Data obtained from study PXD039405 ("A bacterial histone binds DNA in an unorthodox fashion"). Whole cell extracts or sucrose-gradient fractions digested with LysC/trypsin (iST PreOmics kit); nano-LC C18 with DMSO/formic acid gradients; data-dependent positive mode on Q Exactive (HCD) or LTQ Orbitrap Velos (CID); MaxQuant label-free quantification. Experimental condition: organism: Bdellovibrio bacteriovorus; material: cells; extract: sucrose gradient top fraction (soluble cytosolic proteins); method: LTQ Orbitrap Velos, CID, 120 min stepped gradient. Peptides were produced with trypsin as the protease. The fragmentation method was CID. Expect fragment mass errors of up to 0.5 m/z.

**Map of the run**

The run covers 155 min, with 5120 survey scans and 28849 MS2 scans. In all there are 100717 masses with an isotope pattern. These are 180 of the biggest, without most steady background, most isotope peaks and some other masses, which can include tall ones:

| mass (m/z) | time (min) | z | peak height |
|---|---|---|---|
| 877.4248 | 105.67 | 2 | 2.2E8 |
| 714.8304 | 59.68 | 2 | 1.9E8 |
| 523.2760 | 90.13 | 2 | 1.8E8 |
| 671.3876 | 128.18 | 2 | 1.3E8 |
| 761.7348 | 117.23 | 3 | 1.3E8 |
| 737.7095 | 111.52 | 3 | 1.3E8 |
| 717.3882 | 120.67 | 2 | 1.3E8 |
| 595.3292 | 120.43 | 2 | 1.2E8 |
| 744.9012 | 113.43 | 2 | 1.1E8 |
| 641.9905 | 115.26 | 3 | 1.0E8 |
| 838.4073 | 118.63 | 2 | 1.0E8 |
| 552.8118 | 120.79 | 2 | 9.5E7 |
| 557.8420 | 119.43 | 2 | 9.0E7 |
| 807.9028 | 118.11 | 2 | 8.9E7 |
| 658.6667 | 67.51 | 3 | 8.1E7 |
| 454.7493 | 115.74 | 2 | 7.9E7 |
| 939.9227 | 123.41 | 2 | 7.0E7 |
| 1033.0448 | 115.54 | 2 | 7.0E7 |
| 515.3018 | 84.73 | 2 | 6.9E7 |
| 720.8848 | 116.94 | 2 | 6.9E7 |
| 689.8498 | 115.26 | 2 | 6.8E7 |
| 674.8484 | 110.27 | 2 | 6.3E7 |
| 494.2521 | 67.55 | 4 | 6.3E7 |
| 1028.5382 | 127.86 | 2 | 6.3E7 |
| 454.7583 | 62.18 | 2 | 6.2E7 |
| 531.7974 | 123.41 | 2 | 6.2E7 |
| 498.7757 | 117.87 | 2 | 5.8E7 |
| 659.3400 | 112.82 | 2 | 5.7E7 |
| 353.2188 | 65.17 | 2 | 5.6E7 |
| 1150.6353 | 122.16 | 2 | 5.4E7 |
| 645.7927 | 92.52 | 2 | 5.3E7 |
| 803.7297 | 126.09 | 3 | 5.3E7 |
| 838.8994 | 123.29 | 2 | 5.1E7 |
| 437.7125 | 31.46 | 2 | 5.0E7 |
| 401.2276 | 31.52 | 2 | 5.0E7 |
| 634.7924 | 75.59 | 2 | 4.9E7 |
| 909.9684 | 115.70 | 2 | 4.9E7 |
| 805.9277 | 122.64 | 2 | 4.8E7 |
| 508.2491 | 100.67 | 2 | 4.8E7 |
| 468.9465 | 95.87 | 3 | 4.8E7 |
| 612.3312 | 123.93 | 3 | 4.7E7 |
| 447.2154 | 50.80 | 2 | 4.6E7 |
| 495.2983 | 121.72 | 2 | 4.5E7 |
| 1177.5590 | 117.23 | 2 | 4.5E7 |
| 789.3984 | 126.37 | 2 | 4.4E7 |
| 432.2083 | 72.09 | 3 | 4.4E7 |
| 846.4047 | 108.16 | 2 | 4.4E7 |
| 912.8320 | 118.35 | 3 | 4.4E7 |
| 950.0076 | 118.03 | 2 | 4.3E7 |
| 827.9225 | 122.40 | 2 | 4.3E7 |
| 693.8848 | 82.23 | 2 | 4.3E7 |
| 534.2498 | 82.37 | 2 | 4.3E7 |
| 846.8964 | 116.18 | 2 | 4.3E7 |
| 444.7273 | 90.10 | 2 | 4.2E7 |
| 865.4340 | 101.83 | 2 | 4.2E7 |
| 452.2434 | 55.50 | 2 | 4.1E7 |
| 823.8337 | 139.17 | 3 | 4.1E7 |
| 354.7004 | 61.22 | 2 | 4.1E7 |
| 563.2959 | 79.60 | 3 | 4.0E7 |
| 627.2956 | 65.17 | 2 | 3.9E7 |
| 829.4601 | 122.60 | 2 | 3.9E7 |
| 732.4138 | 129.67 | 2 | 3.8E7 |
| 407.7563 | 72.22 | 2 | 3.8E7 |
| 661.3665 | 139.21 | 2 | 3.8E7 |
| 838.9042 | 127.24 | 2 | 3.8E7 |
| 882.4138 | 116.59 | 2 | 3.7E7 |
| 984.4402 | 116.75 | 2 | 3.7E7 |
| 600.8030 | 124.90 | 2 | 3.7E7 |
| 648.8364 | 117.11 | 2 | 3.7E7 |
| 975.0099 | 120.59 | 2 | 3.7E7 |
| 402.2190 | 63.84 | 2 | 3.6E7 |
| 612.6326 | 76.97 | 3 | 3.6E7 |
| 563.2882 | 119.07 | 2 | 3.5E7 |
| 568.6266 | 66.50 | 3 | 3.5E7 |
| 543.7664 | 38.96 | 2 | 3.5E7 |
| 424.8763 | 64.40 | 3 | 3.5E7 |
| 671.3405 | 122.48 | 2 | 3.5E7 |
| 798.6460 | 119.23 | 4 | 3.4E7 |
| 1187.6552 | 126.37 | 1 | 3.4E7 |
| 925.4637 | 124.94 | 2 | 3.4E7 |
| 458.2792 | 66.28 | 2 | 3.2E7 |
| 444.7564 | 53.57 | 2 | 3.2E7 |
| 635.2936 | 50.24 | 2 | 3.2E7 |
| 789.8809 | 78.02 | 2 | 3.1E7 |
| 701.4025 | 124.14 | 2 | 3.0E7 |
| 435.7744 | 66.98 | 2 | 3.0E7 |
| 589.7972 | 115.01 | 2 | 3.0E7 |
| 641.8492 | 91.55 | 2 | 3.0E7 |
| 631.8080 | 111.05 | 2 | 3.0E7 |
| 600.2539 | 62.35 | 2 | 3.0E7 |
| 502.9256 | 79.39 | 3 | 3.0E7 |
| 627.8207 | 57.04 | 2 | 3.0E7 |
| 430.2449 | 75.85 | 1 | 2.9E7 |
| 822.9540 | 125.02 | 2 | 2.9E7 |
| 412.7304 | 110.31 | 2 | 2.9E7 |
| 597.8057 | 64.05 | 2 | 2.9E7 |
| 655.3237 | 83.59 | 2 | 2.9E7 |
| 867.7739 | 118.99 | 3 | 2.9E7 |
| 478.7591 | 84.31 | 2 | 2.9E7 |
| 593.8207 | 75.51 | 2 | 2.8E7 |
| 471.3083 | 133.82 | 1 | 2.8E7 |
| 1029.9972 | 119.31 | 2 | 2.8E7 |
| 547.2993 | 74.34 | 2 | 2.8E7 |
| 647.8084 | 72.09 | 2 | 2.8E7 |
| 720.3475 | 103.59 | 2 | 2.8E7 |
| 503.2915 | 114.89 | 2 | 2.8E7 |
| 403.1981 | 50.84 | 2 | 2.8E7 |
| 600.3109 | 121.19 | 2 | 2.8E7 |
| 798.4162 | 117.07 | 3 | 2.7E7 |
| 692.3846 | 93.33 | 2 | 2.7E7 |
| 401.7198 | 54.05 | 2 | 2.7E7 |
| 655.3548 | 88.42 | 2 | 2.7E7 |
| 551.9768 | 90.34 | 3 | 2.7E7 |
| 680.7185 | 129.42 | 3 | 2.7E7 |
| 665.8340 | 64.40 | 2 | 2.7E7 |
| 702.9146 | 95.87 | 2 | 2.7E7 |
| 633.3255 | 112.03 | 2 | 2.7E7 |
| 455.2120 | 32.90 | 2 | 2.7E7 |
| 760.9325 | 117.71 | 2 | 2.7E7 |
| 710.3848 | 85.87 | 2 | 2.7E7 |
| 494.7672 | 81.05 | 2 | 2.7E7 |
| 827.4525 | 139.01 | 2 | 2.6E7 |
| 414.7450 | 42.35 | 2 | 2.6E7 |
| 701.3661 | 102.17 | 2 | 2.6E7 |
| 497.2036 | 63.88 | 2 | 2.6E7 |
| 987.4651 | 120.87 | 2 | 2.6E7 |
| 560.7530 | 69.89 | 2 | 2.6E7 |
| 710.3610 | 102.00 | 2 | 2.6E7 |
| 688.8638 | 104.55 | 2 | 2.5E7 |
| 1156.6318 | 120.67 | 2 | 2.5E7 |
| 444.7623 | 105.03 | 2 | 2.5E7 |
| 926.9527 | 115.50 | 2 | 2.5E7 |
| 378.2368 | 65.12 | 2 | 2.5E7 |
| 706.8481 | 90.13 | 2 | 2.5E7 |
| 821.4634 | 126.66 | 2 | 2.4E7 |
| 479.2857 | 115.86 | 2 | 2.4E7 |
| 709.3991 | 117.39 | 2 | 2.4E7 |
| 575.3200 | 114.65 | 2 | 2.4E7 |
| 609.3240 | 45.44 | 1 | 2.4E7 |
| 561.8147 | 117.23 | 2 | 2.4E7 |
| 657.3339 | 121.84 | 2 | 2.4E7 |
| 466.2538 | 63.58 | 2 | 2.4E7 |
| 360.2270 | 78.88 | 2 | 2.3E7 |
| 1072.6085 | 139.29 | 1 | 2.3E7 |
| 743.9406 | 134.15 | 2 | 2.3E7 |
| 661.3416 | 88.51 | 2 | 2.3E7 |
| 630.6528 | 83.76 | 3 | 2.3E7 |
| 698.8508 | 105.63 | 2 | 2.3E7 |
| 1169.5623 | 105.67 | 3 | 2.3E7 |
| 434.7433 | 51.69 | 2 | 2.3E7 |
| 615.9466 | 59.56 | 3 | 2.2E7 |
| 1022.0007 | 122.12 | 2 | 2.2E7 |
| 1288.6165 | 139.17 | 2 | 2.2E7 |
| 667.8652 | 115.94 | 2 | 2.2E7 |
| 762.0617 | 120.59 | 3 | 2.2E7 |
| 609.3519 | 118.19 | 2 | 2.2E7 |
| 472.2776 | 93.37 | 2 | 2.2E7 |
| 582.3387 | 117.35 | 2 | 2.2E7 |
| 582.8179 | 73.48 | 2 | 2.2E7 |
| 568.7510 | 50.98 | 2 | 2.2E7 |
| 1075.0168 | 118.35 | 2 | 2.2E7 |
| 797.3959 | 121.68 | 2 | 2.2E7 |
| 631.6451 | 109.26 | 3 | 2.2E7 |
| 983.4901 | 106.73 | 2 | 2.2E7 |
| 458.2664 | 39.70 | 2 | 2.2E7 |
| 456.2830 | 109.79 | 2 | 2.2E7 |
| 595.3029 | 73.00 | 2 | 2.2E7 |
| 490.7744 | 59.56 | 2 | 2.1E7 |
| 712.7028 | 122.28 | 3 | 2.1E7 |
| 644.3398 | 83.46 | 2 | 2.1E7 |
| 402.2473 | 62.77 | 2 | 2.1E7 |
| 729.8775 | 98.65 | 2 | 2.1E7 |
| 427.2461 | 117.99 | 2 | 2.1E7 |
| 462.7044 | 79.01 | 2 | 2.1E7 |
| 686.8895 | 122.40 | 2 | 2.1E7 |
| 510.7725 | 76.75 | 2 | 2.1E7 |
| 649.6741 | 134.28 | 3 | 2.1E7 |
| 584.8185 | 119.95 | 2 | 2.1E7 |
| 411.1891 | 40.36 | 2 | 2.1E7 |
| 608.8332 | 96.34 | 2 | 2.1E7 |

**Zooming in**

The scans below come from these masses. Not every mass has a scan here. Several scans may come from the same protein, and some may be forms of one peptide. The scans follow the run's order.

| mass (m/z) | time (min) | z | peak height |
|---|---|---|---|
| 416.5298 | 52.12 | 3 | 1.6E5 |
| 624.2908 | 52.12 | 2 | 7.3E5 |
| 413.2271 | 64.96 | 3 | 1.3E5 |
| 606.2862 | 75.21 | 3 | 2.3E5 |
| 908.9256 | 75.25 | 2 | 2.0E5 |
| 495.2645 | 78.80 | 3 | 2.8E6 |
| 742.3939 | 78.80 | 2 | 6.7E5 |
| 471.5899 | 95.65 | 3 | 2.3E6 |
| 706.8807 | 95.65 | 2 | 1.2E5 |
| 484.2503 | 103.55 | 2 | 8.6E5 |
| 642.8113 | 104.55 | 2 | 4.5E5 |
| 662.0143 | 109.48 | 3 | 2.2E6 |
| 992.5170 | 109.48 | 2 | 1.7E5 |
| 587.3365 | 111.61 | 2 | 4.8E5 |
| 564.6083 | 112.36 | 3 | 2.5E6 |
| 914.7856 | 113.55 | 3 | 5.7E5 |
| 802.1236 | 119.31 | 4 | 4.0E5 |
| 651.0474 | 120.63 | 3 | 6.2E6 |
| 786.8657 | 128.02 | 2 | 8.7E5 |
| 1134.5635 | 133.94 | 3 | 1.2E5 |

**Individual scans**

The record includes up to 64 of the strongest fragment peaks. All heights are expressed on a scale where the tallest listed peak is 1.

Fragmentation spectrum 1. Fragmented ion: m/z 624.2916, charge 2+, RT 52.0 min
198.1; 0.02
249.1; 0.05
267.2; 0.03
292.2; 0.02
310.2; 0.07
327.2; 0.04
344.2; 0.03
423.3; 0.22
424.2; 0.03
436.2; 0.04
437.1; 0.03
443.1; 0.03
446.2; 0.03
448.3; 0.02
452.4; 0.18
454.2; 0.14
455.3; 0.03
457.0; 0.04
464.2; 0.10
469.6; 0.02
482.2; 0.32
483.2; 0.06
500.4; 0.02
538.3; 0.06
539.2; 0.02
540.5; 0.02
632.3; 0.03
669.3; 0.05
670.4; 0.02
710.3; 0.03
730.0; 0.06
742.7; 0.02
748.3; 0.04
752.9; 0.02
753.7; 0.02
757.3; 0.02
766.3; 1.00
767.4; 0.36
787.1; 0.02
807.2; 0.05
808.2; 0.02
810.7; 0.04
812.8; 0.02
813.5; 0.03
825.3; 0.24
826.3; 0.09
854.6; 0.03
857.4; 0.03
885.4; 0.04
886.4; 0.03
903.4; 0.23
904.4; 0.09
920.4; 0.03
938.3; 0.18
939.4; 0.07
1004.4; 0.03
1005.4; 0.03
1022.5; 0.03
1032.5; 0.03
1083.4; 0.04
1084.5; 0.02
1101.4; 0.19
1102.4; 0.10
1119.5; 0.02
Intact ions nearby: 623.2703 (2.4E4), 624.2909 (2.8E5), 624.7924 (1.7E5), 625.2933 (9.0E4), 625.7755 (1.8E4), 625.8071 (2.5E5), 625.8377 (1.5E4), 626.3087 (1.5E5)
Fragment annotation: 198.1 -> b_3-H2O, 292.2 -> y_2-H2O, 310.2 -> y_2, 327.2 -> b_4-H2O, 423.3 -> y_3, 424.2 -> y_3 M+1, 452.4 -> y_7++, 454.2 -> a_5, 464.2 -> b_5-H2O, 482.2 -> b_5, 483.2 -> b_5 M+1, 538.3 -> y_4, 539.2 -> y_4 M+1, 669.3 -> y_5, 670.4 -> y_5 M+1, 710.3 -> b_7, 748.3 -> y_6-H2O, 766.3 -> y_6, 767.4 -> y_6 M+1, 807.2 -> b_8-H2O, 808.2 -> b_8-H2O M+1, 825.3 -> b_8, 826.3 -> b_8 M+1, 885.4 -> y_7-H2O, 903.4 -> y_7, 904.4 -> y_7 M+1, 920.4 -> b_9-H2O, 938.3 -> b_9, 939.4 -> b_9 M+1, 1032.5 -> y_8, 1083.4 -> b_10-H2O, 1084.5 -> b_10-H2O M+1, 1101.4 -> b_10, 1102.4 -> b_10 M+1
Rank 1: GGTEHPMDLYK
Conf.: very high, 99%
Runners-up: none
Protein: Peptidyl-dipeptidase (dcp, Q6MII6)

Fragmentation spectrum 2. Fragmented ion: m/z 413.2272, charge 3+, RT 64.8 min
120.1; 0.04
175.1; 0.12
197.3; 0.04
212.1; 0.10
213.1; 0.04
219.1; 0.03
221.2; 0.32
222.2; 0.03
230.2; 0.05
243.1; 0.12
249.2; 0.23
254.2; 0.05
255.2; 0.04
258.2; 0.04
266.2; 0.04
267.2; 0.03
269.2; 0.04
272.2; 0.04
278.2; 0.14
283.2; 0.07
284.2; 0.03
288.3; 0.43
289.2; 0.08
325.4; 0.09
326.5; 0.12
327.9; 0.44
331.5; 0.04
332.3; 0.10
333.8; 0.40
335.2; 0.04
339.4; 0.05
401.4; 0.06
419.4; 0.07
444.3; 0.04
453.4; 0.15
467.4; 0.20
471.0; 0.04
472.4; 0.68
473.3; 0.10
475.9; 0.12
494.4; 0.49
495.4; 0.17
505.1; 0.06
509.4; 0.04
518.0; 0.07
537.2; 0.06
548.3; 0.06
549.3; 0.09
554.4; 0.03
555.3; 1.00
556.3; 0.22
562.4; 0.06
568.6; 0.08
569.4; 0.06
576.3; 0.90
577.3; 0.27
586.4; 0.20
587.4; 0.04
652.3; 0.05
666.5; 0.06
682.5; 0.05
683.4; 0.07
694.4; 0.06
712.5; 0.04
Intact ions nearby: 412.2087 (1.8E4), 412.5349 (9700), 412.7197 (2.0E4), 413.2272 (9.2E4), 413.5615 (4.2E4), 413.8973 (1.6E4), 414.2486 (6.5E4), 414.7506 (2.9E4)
Fragment annotation: 175.1 -> y_1, 278.2 -> b_5++, 288.3 -> y_2, 326.5 -> b_6++, 401.4 -> y_3, 472.4 -> y_4, 473.3 -> y_4 M+1, 475.9 -> b_9++, 555.3 -> b_5, 556.3 -> b_5 M+1, 586.4 -> y_5, 587.4 -> y_5 M+1, 652.3 -> b_6, 683.4 -> y_6
Rank 1: GREPDPNALLR
Conf.: very high, 99%
Runners-up: none
Protein: Peptidyl-dipeptidase (dcp, Q6MII6)

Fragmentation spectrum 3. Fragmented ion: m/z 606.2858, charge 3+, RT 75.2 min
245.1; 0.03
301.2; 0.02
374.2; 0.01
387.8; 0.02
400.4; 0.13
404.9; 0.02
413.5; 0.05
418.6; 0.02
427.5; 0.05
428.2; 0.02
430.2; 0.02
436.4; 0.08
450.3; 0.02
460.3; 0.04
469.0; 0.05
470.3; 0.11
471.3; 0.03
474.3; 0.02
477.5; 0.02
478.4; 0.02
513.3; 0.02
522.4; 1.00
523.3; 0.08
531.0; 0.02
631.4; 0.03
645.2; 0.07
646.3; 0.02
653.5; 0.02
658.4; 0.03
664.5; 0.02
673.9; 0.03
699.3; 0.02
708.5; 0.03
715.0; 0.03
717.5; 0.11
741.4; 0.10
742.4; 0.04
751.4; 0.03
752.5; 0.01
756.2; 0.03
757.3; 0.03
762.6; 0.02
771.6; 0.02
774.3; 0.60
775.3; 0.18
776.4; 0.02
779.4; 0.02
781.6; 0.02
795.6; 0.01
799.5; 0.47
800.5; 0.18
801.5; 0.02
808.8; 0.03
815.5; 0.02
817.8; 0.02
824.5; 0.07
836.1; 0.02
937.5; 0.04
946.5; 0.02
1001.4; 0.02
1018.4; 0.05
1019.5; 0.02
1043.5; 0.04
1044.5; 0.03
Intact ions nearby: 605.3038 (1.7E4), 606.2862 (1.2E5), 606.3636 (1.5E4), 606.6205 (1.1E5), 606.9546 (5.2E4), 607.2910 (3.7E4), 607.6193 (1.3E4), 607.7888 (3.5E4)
Fragment annotation: 400.4 -> y_7++, 436.4 -> b_7++, 522.4 -> y_9++, 631.4 -> y_5, 645.2 -> b_5, 646.3 -> b_5 M+1, 658.4 -> b_11++, 715.0 -> b_12++, 756.2 -> b_6-H2O, 774.3 -> b_6, 775.3 -> b_6 M+1, 799.5 -> y_7, 800.5 -> y_7 M+1, 836.1 -> b_14++, 946.5 -> y_8, 1018.4 -> b_8, 1019.5 -> b_8 M+1, 1043.5 -> y_9, 1044.5 -> y_9 M+1
Rank 1: HYETNEPM(ox)PAELIEK
Conf.: very high, 99%
Runners-up: none
Protein: Peptidyl-dipeptidase (dcp, Q6MII6)

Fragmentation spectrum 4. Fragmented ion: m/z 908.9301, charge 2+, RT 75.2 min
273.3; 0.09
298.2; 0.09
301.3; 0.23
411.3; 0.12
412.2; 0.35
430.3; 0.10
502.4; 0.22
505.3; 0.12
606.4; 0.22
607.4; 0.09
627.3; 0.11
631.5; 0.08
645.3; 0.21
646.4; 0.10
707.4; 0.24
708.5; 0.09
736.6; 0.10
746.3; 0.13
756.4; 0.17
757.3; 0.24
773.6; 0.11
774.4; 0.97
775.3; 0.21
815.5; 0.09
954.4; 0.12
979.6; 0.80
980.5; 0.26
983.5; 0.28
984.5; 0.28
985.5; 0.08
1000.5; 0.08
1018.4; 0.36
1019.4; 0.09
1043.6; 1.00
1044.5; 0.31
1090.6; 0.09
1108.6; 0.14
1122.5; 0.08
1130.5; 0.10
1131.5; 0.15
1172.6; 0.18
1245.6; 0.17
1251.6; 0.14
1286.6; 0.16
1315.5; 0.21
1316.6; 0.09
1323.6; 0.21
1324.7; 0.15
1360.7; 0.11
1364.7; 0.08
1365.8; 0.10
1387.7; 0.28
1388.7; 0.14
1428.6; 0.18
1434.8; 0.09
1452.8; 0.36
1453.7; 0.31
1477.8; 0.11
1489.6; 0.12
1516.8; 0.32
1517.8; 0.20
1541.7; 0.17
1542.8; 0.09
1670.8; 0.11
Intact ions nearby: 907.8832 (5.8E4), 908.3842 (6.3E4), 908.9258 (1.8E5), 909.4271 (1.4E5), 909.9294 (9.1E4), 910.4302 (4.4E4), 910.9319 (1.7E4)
The same neutral mass as scan 3, at another charge and at about the same time. The peaks in common include that scan's b_5, b_6, b_8, y_5 and y_9.
Fragment annotation: 273.3 -> a_2, 301.3 -> b_2, 412.2 -> b_3-H2O, 430.3 -> b_3, 502.4 -> y_4, 627.3 -> b_5-H2O, 631.5 -> y_5, 645.3 -> b_5, 646.4 -> b_5 M+1, 746.3 -> a_6, 756.4 -> b_6-H2O, 757.3 -> b_6-NH3, 774.4 -> b_6, 775.3 -> b_6 M+1, 1000.5 -> b_8-H2O, 1018.4 -> b_8, 1019.4 -> b_8 M+1, 1043.6 -> y_9, 1044.5 -> y_9 M+1, 1172.6 -> y_10, 1286.6 -> y_11, 1315.5 -> b_11, 1316.6 -> b_11 M+1, 1387.7 -> y_12, 1388.7 -> y_12 M+1, 1428.6 -> b_12, 1516.8 -> y_13, 1517.8 -> y_13 M+1, 1541.7 -> b_13, 1542.8 -> b_13 M+1, 1670.8 -> b_14
Rank 1: HYETNEPM(ox)PAELIEK
Conf.: very high, 99%
Runners-up: none
Protein: Peptidyl-dipeptidase (dcp, Q6MII6)

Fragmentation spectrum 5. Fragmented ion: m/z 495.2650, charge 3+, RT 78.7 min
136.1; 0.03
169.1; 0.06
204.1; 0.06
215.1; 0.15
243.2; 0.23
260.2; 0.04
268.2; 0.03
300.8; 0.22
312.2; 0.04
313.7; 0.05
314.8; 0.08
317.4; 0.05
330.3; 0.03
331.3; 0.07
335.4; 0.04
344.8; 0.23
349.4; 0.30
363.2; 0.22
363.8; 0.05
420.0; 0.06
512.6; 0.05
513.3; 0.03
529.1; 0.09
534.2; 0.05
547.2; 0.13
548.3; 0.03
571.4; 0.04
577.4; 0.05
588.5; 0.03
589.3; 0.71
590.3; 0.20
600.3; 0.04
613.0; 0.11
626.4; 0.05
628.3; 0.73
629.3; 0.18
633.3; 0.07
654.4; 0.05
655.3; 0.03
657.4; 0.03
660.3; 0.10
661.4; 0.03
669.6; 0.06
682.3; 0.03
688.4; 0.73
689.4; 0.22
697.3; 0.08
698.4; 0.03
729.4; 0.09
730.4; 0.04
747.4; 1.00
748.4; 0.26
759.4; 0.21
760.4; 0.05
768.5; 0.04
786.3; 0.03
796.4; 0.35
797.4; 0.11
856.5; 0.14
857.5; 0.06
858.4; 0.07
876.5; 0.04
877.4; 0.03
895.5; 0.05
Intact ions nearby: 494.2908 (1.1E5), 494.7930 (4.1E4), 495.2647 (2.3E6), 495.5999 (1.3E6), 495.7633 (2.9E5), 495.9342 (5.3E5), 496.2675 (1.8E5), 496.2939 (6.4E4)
Fragment annotation: 136.1 -> imm(Y), 243.2 -> y_2-NH3, 260.2 -> y_2, 314.8 -> b_5++, 331.3 -> y_3, 344.8 -> y_6++, 363.2 -> b_6++, 529.1 -> b_4, 571.4 -> y_5-H2O, 577.4 -> b_10++, 589.3 -> y_5, 590.3 -> y_5 M+1, 613.0 -> b_11++, 628.3 -> b_5 or y_11++, 660.3 -> b_12-H2O++, 688.4 -> y_6, 689.4 -> y_6 M+1, 759.4 -> y_7, 760.4 -> y_7 M+1, 796.4 -> b_7, 797.4 -> b_7 M+1, 856.5 -> y_8, 857.5 -> y_8 M+1, 895.5 -> b_8
Rank 1: VEHYVPAVEEAIK
Conf.: very high, 99%
Runners-up: none
Protein: Peptidyl-dipeptidase (dcp, Q6MII6)

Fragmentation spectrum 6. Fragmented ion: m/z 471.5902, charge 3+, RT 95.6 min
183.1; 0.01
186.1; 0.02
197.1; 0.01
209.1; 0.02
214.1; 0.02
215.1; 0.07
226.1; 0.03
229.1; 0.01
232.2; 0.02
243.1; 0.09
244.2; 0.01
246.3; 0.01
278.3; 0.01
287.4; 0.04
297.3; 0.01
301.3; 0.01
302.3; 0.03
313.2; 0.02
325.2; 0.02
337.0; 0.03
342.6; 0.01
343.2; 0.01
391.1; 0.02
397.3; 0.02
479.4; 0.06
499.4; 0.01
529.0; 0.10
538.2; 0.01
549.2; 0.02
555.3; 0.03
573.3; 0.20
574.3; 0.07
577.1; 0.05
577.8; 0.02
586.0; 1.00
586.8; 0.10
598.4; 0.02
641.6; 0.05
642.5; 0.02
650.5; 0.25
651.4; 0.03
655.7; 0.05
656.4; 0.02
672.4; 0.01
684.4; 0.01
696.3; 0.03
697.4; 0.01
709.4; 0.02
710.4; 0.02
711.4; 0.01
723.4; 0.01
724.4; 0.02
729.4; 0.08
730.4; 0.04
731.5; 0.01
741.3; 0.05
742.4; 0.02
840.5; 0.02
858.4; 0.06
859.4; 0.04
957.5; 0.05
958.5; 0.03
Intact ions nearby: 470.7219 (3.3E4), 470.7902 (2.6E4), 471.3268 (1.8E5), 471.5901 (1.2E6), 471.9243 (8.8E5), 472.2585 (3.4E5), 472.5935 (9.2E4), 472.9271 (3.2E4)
Fragment annotation: 215.1 -> a_2, 243.1 -> b_2, 479.4 -> y_9++, 529.0 -> y_10++, 573.3 -> y_5, 574.3 -> y_5 M+1, 586.0 -> y_11++, 650.5 -> y_12++, 672.4 -> y_6, 684.4 -> b_6, 729.4 -> y_7, 730.4 -> y_7 M+1, 741.3 -> b_7, 742.4 -> b_7 M+1, 840.5 -> b_8, 858.4 -> y_8, 859.4 -> y_8 M+1, 957.5 -> y_9, 958.5 -> y_9 M+1
Rank 1: LENVVEGVFAHAK
Conf.: very high, 99%
Runners-up: none
Protein: Peptidyl-dipeptidase (dcp, Q6MII6)

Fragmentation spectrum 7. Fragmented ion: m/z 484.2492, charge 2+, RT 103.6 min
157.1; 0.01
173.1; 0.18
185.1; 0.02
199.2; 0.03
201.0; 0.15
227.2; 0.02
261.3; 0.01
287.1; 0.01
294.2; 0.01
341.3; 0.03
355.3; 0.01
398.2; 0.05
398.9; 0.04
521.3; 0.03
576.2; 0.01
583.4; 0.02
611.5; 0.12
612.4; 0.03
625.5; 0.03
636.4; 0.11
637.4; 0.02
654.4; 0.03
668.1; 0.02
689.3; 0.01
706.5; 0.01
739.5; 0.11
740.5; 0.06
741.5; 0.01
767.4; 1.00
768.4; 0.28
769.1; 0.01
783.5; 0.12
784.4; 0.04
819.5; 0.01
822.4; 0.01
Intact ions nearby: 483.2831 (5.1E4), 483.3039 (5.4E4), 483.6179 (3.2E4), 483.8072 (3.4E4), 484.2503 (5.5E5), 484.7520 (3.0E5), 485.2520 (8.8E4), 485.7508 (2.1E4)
Fragment annotation: 173.1 -> a_2, 201.0 -> b_2, 521.3 -> y_4, 636.4 -> y_5, 637.4 -> y_5 M+1, 767.4 -> y_6, 768.4 -> y_6 M+1
Rank 1: TVMDFLNK
Conf.: very high, 99%
Runners-up: none
Protein: Peptidyl-dipeptidase (dcp, Q6MII6)

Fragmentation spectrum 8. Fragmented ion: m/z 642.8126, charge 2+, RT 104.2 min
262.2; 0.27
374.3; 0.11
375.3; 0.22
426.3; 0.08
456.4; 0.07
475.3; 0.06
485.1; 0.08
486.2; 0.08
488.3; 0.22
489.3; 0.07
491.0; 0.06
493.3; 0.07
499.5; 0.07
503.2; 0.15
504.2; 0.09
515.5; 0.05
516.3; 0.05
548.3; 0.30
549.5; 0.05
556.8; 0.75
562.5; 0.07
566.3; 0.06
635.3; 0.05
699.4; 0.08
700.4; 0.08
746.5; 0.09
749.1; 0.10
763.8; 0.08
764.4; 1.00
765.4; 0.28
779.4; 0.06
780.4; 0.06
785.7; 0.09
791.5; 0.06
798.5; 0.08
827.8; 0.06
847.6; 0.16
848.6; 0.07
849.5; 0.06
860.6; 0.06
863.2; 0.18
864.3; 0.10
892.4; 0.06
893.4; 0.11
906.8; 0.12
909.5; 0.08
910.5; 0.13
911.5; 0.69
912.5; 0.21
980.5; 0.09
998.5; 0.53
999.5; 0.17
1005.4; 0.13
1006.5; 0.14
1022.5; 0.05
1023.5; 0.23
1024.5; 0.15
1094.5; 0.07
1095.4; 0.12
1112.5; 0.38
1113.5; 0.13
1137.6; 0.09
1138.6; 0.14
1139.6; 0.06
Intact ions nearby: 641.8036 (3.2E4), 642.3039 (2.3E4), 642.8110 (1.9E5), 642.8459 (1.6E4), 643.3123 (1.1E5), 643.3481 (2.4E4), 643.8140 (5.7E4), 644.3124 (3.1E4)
Fragment annotation: 262.2 -> y_2, 374.3 -> b_4, 375.3 -> y_3, 456.4 -> y_7++, 488.3 -> y_4, 489.3 -> y_4 M+1, 493.3 -> a_5, 503.2 -> b_5-H2O, 556.8 -> y_9++, 635.3 -> y_5, 746.5 -> y_6-H2O, 764.4 -> y_6, 765.4 -> y_6 M+1, 779.4 -> b_7-H2O, 892.4 -> b_8-H2O, 893.4 -> b_8-NH3, 910.5 -> b_8, 911.5 -> y_7, 912.5 -> y_7 M+1, 980.5 -> y_8-H2O, 998.5 -> y_8, 999.5 -> y_8 M+1, 1005.4 -> b_9-H2O, 1006.5 -> b_9-NH3, 1023.5 -> b_9, 1024.5 -> b_9 M+1, 1094.5 -> y_9-H2O, 1112.5 -> y_9, 1113.5 -> y_9 M+1, 1138.6 -> b_10, 1139.6 -> b_10 M+1
Rank 1: ATNSFEM(ox)LLDK
Conf.: moderate, 70%
Runners-up: ATNSFEM(ox)ILDK - very low, 30%
These differ only by I and L, which have the same mass.
Protein: Peptidyl-dipeptidase (dcp, Q6MII6)

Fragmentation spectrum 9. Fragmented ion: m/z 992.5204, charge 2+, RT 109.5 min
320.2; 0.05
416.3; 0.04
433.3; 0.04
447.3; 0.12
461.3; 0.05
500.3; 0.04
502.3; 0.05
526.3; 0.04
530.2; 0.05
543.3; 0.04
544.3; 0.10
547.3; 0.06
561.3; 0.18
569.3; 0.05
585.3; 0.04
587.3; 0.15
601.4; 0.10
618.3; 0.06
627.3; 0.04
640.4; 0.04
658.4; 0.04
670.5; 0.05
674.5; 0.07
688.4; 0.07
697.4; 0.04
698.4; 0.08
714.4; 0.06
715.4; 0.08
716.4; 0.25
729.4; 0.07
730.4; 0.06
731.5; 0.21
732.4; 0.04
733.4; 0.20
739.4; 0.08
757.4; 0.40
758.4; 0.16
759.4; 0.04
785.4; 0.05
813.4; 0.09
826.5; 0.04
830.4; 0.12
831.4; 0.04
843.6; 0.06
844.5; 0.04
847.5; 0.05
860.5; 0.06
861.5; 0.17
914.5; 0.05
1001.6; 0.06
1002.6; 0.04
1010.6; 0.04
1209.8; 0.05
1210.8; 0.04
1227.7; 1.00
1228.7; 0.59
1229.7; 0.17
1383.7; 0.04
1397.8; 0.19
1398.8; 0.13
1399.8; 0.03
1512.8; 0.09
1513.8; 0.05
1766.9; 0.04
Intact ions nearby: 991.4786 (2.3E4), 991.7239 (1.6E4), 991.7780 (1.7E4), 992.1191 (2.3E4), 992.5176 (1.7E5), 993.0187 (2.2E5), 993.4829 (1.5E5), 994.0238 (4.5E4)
Fragment annotation: 526.3 -> y_6-H2O, 544.3 -> y_6, 569.3 -> b_5-H2O, 587.3 -> b_5, 601.4 -> y_7, 627.3 -> b_6-NH3, 729.4 -> a_7, 730.4 -> y_8, 739.4 -> b_7-H2O, 757.4 -> b_7, 758.4 -> b_7 M+1, 843.6 -> y_9, 844.5 -> y_9 M+1, 1001.6 -> y_11, 1002.6 -> y_11 M+1, 1209.8 -> y_13-H2O, 1210.8 -> y_13-H2O M+1, 1227.7 -> y_13, 1228.7 -> y_13 M+1, 1383.7 -> b_13, 1397.8 -> y_15, 1398.8 -> y_15 M+1, 1512.8 -> y_16, 1513.8 -> y_16 M+1, 1766.9 -> b_18
Rank 1: KEDVDGLPEGTLEGAAALAK
Conf.: very high, 99%
Runners-up: none
Protein: Peptidyl-dipeptidase (dcp, Q6MII6)

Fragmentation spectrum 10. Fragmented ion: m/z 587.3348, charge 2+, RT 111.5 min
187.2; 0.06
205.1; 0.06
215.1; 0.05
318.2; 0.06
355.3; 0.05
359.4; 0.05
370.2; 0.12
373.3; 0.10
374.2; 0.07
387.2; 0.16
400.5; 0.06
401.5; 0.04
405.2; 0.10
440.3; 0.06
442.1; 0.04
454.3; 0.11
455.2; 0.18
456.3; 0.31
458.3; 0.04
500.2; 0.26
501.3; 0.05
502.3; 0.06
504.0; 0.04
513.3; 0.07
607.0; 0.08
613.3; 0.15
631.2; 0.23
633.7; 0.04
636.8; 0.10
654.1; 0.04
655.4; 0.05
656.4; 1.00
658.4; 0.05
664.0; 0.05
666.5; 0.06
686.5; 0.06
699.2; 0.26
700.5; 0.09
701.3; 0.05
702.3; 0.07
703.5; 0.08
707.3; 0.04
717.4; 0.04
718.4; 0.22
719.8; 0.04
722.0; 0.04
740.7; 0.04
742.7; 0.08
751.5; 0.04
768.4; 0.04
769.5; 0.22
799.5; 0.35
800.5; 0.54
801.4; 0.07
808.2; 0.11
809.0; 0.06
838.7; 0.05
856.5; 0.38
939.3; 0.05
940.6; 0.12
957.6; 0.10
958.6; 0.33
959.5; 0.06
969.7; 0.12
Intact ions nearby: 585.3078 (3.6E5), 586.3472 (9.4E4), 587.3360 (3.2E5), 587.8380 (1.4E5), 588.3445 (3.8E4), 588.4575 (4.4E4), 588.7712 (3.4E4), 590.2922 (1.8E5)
Fragment annotation: 187.2 -> b_2-H2O, 205.1 -> b_2, 318.2 -> b_3, 359.4 -> y_3, 387.2 -> b_4-H2O, 405.2 -> b_4, 456.3 -> y_4, 500.2 -> b_5-H2O, 501.3 -> b_5-H2O M+1, 613.3 -> b_6-H2O, 631.2 -> b_6, 656.4 -> y_6, 718.4 -> b_7, 751.5 -> y_7-H2O, 769.5 -> y_7, 856.5 -> y_8, 969.7 -> y_9
Rank 1: GM(ox)ISILSPLAR
Conf.: very high, 99%
Runners-up: none
Protein: Transcription elongation factor GreA (greA, Q6ML22)

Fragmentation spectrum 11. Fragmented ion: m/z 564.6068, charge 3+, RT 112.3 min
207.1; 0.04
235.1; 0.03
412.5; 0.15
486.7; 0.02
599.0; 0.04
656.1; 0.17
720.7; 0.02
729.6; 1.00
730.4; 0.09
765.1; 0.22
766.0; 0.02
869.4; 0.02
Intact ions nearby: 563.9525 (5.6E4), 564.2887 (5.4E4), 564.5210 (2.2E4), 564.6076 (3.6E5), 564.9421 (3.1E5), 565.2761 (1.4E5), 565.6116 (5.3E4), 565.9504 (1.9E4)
Fragment annotation: 207.1 -> a_2, 235.1 -> b_2, 412.5 -> y_6++, 599.0 -> y_9++, 656.1 -> y_10++, 729.6 -> y_11++, 765.1 -> y_12++, 869.4 -> b_7
Rank 1: YAFNEEDLRPYFK
Conf.: high, 90%
Runners-up: none
Protein: Peptidyl-dipeptidase (dcp, Q6MII6)

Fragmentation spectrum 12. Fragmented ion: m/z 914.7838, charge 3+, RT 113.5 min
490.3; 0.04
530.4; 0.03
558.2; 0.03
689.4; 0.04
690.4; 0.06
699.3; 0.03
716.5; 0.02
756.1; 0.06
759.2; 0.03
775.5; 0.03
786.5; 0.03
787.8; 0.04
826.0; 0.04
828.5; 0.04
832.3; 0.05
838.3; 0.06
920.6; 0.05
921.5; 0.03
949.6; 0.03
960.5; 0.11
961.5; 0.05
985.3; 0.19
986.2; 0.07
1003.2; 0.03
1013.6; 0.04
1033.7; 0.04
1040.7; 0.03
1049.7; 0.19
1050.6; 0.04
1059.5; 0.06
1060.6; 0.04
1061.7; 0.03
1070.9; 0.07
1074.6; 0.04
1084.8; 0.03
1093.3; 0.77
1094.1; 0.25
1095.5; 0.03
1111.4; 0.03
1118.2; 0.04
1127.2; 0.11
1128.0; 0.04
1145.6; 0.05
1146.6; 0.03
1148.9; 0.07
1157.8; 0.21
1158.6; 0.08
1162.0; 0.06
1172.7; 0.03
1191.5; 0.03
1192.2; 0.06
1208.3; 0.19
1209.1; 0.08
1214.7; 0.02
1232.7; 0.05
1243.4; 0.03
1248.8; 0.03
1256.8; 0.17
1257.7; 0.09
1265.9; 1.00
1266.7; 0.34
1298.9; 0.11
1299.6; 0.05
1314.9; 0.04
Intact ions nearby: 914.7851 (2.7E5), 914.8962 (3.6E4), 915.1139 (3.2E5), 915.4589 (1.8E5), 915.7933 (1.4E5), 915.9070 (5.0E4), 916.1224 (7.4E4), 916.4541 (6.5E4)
Fragment annotation: 558.2 -> b_5, 689.4 -> y_6, 960.5 -> y_9, 961.5 -> y_9 M+1, 985.3 -> y_17++, 1049.7 -> y_18++, 1059.5 -> y_10, 1060.6 -> y_10 M+1, 1093.3 -> y_19++, 1157.8 -> y_20++, 1172.7 -> y_11, 1208.3 -> y_21++, 1256.8 -> y_22-H2O++, 1265.9 -> y_22++, 1298.9 -> b_23++
Rank 1: IVDTESEETFQYQIVGVDEADVKK
Conf.: very high, 99%
Runners-up: none
Protein: Transcription elongation factor GreA (greA, Q6ML22)

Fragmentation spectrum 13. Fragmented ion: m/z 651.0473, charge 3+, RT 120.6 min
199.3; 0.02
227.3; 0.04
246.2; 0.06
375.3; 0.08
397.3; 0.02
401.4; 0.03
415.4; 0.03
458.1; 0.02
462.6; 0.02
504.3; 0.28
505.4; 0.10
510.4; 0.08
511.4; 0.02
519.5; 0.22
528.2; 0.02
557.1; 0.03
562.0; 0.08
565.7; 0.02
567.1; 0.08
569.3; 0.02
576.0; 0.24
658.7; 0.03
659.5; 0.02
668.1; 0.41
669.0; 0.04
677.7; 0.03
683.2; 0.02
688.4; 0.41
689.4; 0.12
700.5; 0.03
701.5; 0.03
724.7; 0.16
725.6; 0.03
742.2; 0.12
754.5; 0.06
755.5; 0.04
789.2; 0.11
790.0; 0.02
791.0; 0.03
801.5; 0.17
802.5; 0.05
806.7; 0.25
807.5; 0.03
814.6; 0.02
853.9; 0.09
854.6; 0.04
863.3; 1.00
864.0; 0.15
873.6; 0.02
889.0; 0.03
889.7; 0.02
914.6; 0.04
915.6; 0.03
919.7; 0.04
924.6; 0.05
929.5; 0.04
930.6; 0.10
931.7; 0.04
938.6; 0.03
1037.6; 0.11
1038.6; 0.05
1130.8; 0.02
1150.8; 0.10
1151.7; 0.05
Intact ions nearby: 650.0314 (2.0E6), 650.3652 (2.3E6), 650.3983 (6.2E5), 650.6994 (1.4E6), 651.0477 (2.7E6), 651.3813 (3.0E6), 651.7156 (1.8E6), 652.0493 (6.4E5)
Fragment annotation: 199.3 -> a_2, 227.3 -> b_2, 246.2 -> y_2, 375.3 -> y_3, 504.3 -> y_4, 505.4 -> y_4 M+1, 519.5 -> b_9++, 576.0 -> b_10++ or y_15+++, 668.1 -> b_12++, 688.4 -> y_6, 689.4 -> y_6 M+1, 724.7 -> b_13++, 742.2 -> y_13++, 754.5 -> b_6, 789.2 -> b_14++, 801.5 -> y_7, 802.5 -> y_7 M+1, 806.7 -> y_14++, 853.9 -> b_15++ or y_15-H2O++, 863.3 -> y_15++, 914.6 -> y_8, 915.6 -> y_8 M+1, 919.7 -> y_16++, 938.6 -> b_8, 1037.6 -> b_9, 1038.6 -> b_9 M+1, 1150.8 -> b_10, 1151.7 -> b_10 M+1
Rank 1: LLLEERPSVILAIEEAR
Conf.: very high, 99%
Runners-up: none
Protein: Transcription elongation factor GreA (greA, Q6ML22)

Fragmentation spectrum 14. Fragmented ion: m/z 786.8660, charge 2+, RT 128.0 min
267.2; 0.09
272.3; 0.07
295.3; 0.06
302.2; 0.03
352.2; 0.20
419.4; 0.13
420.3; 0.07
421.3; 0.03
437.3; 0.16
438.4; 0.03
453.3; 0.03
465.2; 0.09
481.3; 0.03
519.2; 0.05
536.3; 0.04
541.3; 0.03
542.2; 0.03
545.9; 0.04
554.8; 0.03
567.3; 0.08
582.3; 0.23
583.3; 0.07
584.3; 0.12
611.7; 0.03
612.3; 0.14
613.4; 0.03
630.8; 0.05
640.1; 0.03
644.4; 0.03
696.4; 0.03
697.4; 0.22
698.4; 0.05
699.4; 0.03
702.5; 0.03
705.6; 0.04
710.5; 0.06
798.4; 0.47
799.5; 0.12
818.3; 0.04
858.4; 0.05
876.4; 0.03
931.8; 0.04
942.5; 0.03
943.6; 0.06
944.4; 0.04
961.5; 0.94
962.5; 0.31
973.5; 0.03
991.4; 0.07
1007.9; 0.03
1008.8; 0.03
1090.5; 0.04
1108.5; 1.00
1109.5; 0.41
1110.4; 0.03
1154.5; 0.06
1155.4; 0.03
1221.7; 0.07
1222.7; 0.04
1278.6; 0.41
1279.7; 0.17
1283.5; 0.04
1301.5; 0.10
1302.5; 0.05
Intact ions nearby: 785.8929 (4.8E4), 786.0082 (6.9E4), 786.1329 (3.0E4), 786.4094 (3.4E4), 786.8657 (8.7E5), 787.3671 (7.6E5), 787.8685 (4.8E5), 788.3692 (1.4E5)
Fragment annotation: 267.2 -> a_2, 272.3 -> y_2, 295.3 -> b_2, 352.2 -> b_3, 419.4 -> y_3, 437.3 -> a_4, 465.2 -> b_4, 481.3 -> y_7++, 554.8 -> y_8++, 582.3 -> y_4, 583.3 -> y_4 M+1, 584.3 -> a_5, 612.3 -> b_5, 613.4 -> b_5 M+1, 697.4 -> y_5, 698.4 -> y_5 M+1, 798.4 -> y_6, 799.5 -> y_6 M+1, 858.4 -> b_7-H2O, 876.4 -> b_7, 961.5 -> y_7, 962.5 -> y_7 M+1, 973.5 -> b_8-H2O, 991.4 -> b_8, 1090.5 -> y_8-H2O, 1108.5 -> y_8, 1109.5 -> y_8 M+1, 1154.5 -> b_9, 1155.4 -> b_9 M+1, 1221.7 -> y_9, 1222.7 -> y_9 M+1, 1278.6 -> y_10, 1279.7 -> y_10 M+1, 1283.5 -> b_10-H2O, 1301.5 -> b_10, 1302.5 -> b_10 M+1
Rank 1: YMGLFYTDYFPR
Conf.: very high, 99%
Runners-up: none
Protein: Peptidyl-dipeptidase (dcp, Q6MII6)

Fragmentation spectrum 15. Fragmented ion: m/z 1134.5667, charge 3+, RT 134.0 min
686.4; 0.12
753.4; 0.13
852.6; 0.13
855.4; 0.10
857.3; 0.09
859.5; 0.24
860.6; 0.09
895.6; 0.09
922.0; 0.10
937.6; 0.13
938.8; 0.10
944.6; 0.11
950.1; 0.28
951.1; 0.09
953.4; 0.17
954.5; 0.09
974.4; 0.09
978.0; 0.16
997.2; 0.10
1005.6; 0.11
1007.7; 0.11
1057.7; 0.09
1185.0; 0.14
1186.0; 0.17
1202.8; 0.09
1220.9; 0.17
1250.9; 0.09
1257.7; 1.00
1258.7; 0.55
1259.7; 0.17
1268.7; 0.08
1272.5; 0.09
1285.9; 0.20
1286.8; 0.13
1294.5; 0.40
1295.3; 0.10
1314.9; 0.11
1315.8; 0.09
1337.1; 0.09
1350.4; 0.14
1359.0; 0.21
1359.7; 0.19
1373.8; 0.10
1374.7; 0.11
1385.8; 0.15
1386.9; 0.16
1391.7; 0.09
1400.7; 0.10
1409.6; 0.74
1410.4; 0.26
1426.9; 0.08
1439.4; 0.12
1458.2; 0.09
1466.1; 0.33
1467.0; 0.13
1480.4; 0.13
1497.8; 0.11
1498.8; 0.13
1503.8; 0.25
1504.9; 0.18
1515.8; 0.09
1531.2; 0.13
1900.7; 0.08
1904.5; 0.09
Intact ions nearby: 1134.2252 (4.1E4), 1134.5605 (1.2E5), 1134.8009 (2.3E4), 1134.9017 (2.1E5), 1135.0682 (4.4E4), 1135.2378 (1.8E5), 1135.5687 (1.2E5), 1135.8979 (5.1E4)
Fragment annotation: 686.4 -> b_6, 859.5 -> y_7, 860.6 -> y_7 M+1, 950.1 -> y_16++, 974.4 -> y_8, 1007.7 -> y_17++, 1220.9 -> y_21++, 1257.7 -> y_10, 1258.7 -> y_10 M+1, 1272.5 -> b_22++, 1294.5 -> y_22++, 1359.0 -> y_23++, 1385.8 -> y_11, 1386.9 -> y_11 M+1, 1409.6 -> y_24++, 1466.1 -> y_25++, 1498.8 -> y_12, 1503.8 -> b_13, 1504.9 -> b_13 M+1
Rank 1: DVQELTEFANKLDGLTEIKPWDVAYYSEK
Conf.: high, 90%
Runners-up: none
Protein: Peptidyl-dipeptidase (dcp, Q6MII6)

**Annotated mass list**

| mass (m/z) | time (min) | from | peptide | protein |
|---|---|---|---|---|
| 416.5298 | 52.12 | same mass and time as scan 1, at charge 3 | GGTEHPMDLYK | dcp |
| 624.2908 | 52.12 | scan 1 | GGTEHPMDLYK | dcp |
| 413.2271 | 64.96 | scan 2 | GREPDPNALLR | dcp |
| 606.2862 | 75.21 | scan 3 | HYETNEPM(ox)PAELIEK | dcp |
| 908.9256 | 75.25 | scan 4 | HYETNEPM(ox)PAELIEK | dcp |
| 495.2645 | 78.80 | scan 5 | VEHYVPAVEEAIK | dcp |
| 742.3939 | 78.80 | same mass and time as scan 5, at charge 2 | VEHYVPAVEEAIK | dcp |
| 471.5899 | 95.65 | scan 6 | LENVVEGVFAHAK | dcp |
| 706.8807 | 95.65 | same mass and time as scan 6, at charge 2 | LENVVEGVFAHAK | dcp |
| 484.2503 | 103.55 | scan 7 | TVMDFLNK | dcp |
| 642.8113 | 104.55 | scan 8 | ATNSFEM(ox)LLDK (I or L uncertain) | dcp |
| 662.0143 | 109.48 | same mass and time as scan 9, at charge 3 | KEDVDGLPEGTLEGAAALAK | dcp |
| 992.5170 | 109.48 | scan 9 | KEDVDGLPEGTLEGAAALAK | dcp |
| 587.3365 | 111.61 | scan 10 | GM(ox)ISILSPLAR | greA |
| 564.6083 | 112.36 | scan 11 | YAFNEEDLRPYFK | dcp |
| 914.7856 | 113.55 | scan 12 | IVDTESEETFQYQIVGVDEADVKK | greA |
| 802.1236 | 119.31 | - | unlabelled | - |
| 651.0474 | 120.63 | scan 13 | LLLEERPSVILAIEEAR | greA |
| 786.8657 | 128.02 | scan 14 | YMGLFYTDYFPR | dcp |
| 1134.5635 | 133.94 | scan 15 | DVQELTEFANKLDGLTEIKPWDVAYYSEK | dcp |

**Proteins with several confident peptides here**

- Scans 1, 2, 3, 4, 5, 6, 7, 8, 9, 11, 14 and 15: 11 peptides of Peptidyl-dipeptidase (dcp, Q6MII6). These scans cover residues 25-37, 179-209, 295-302, 314-342, 348-373, 406-417, 522-536, 650-660 and 664-674 of its 679 residues.
- Scans 10, 12 and 13: 3 peptides of Transcription elongation factor GreA (greA, Q6ML22). These scans cover residues 26-42 and 98-132 of its 162 residues.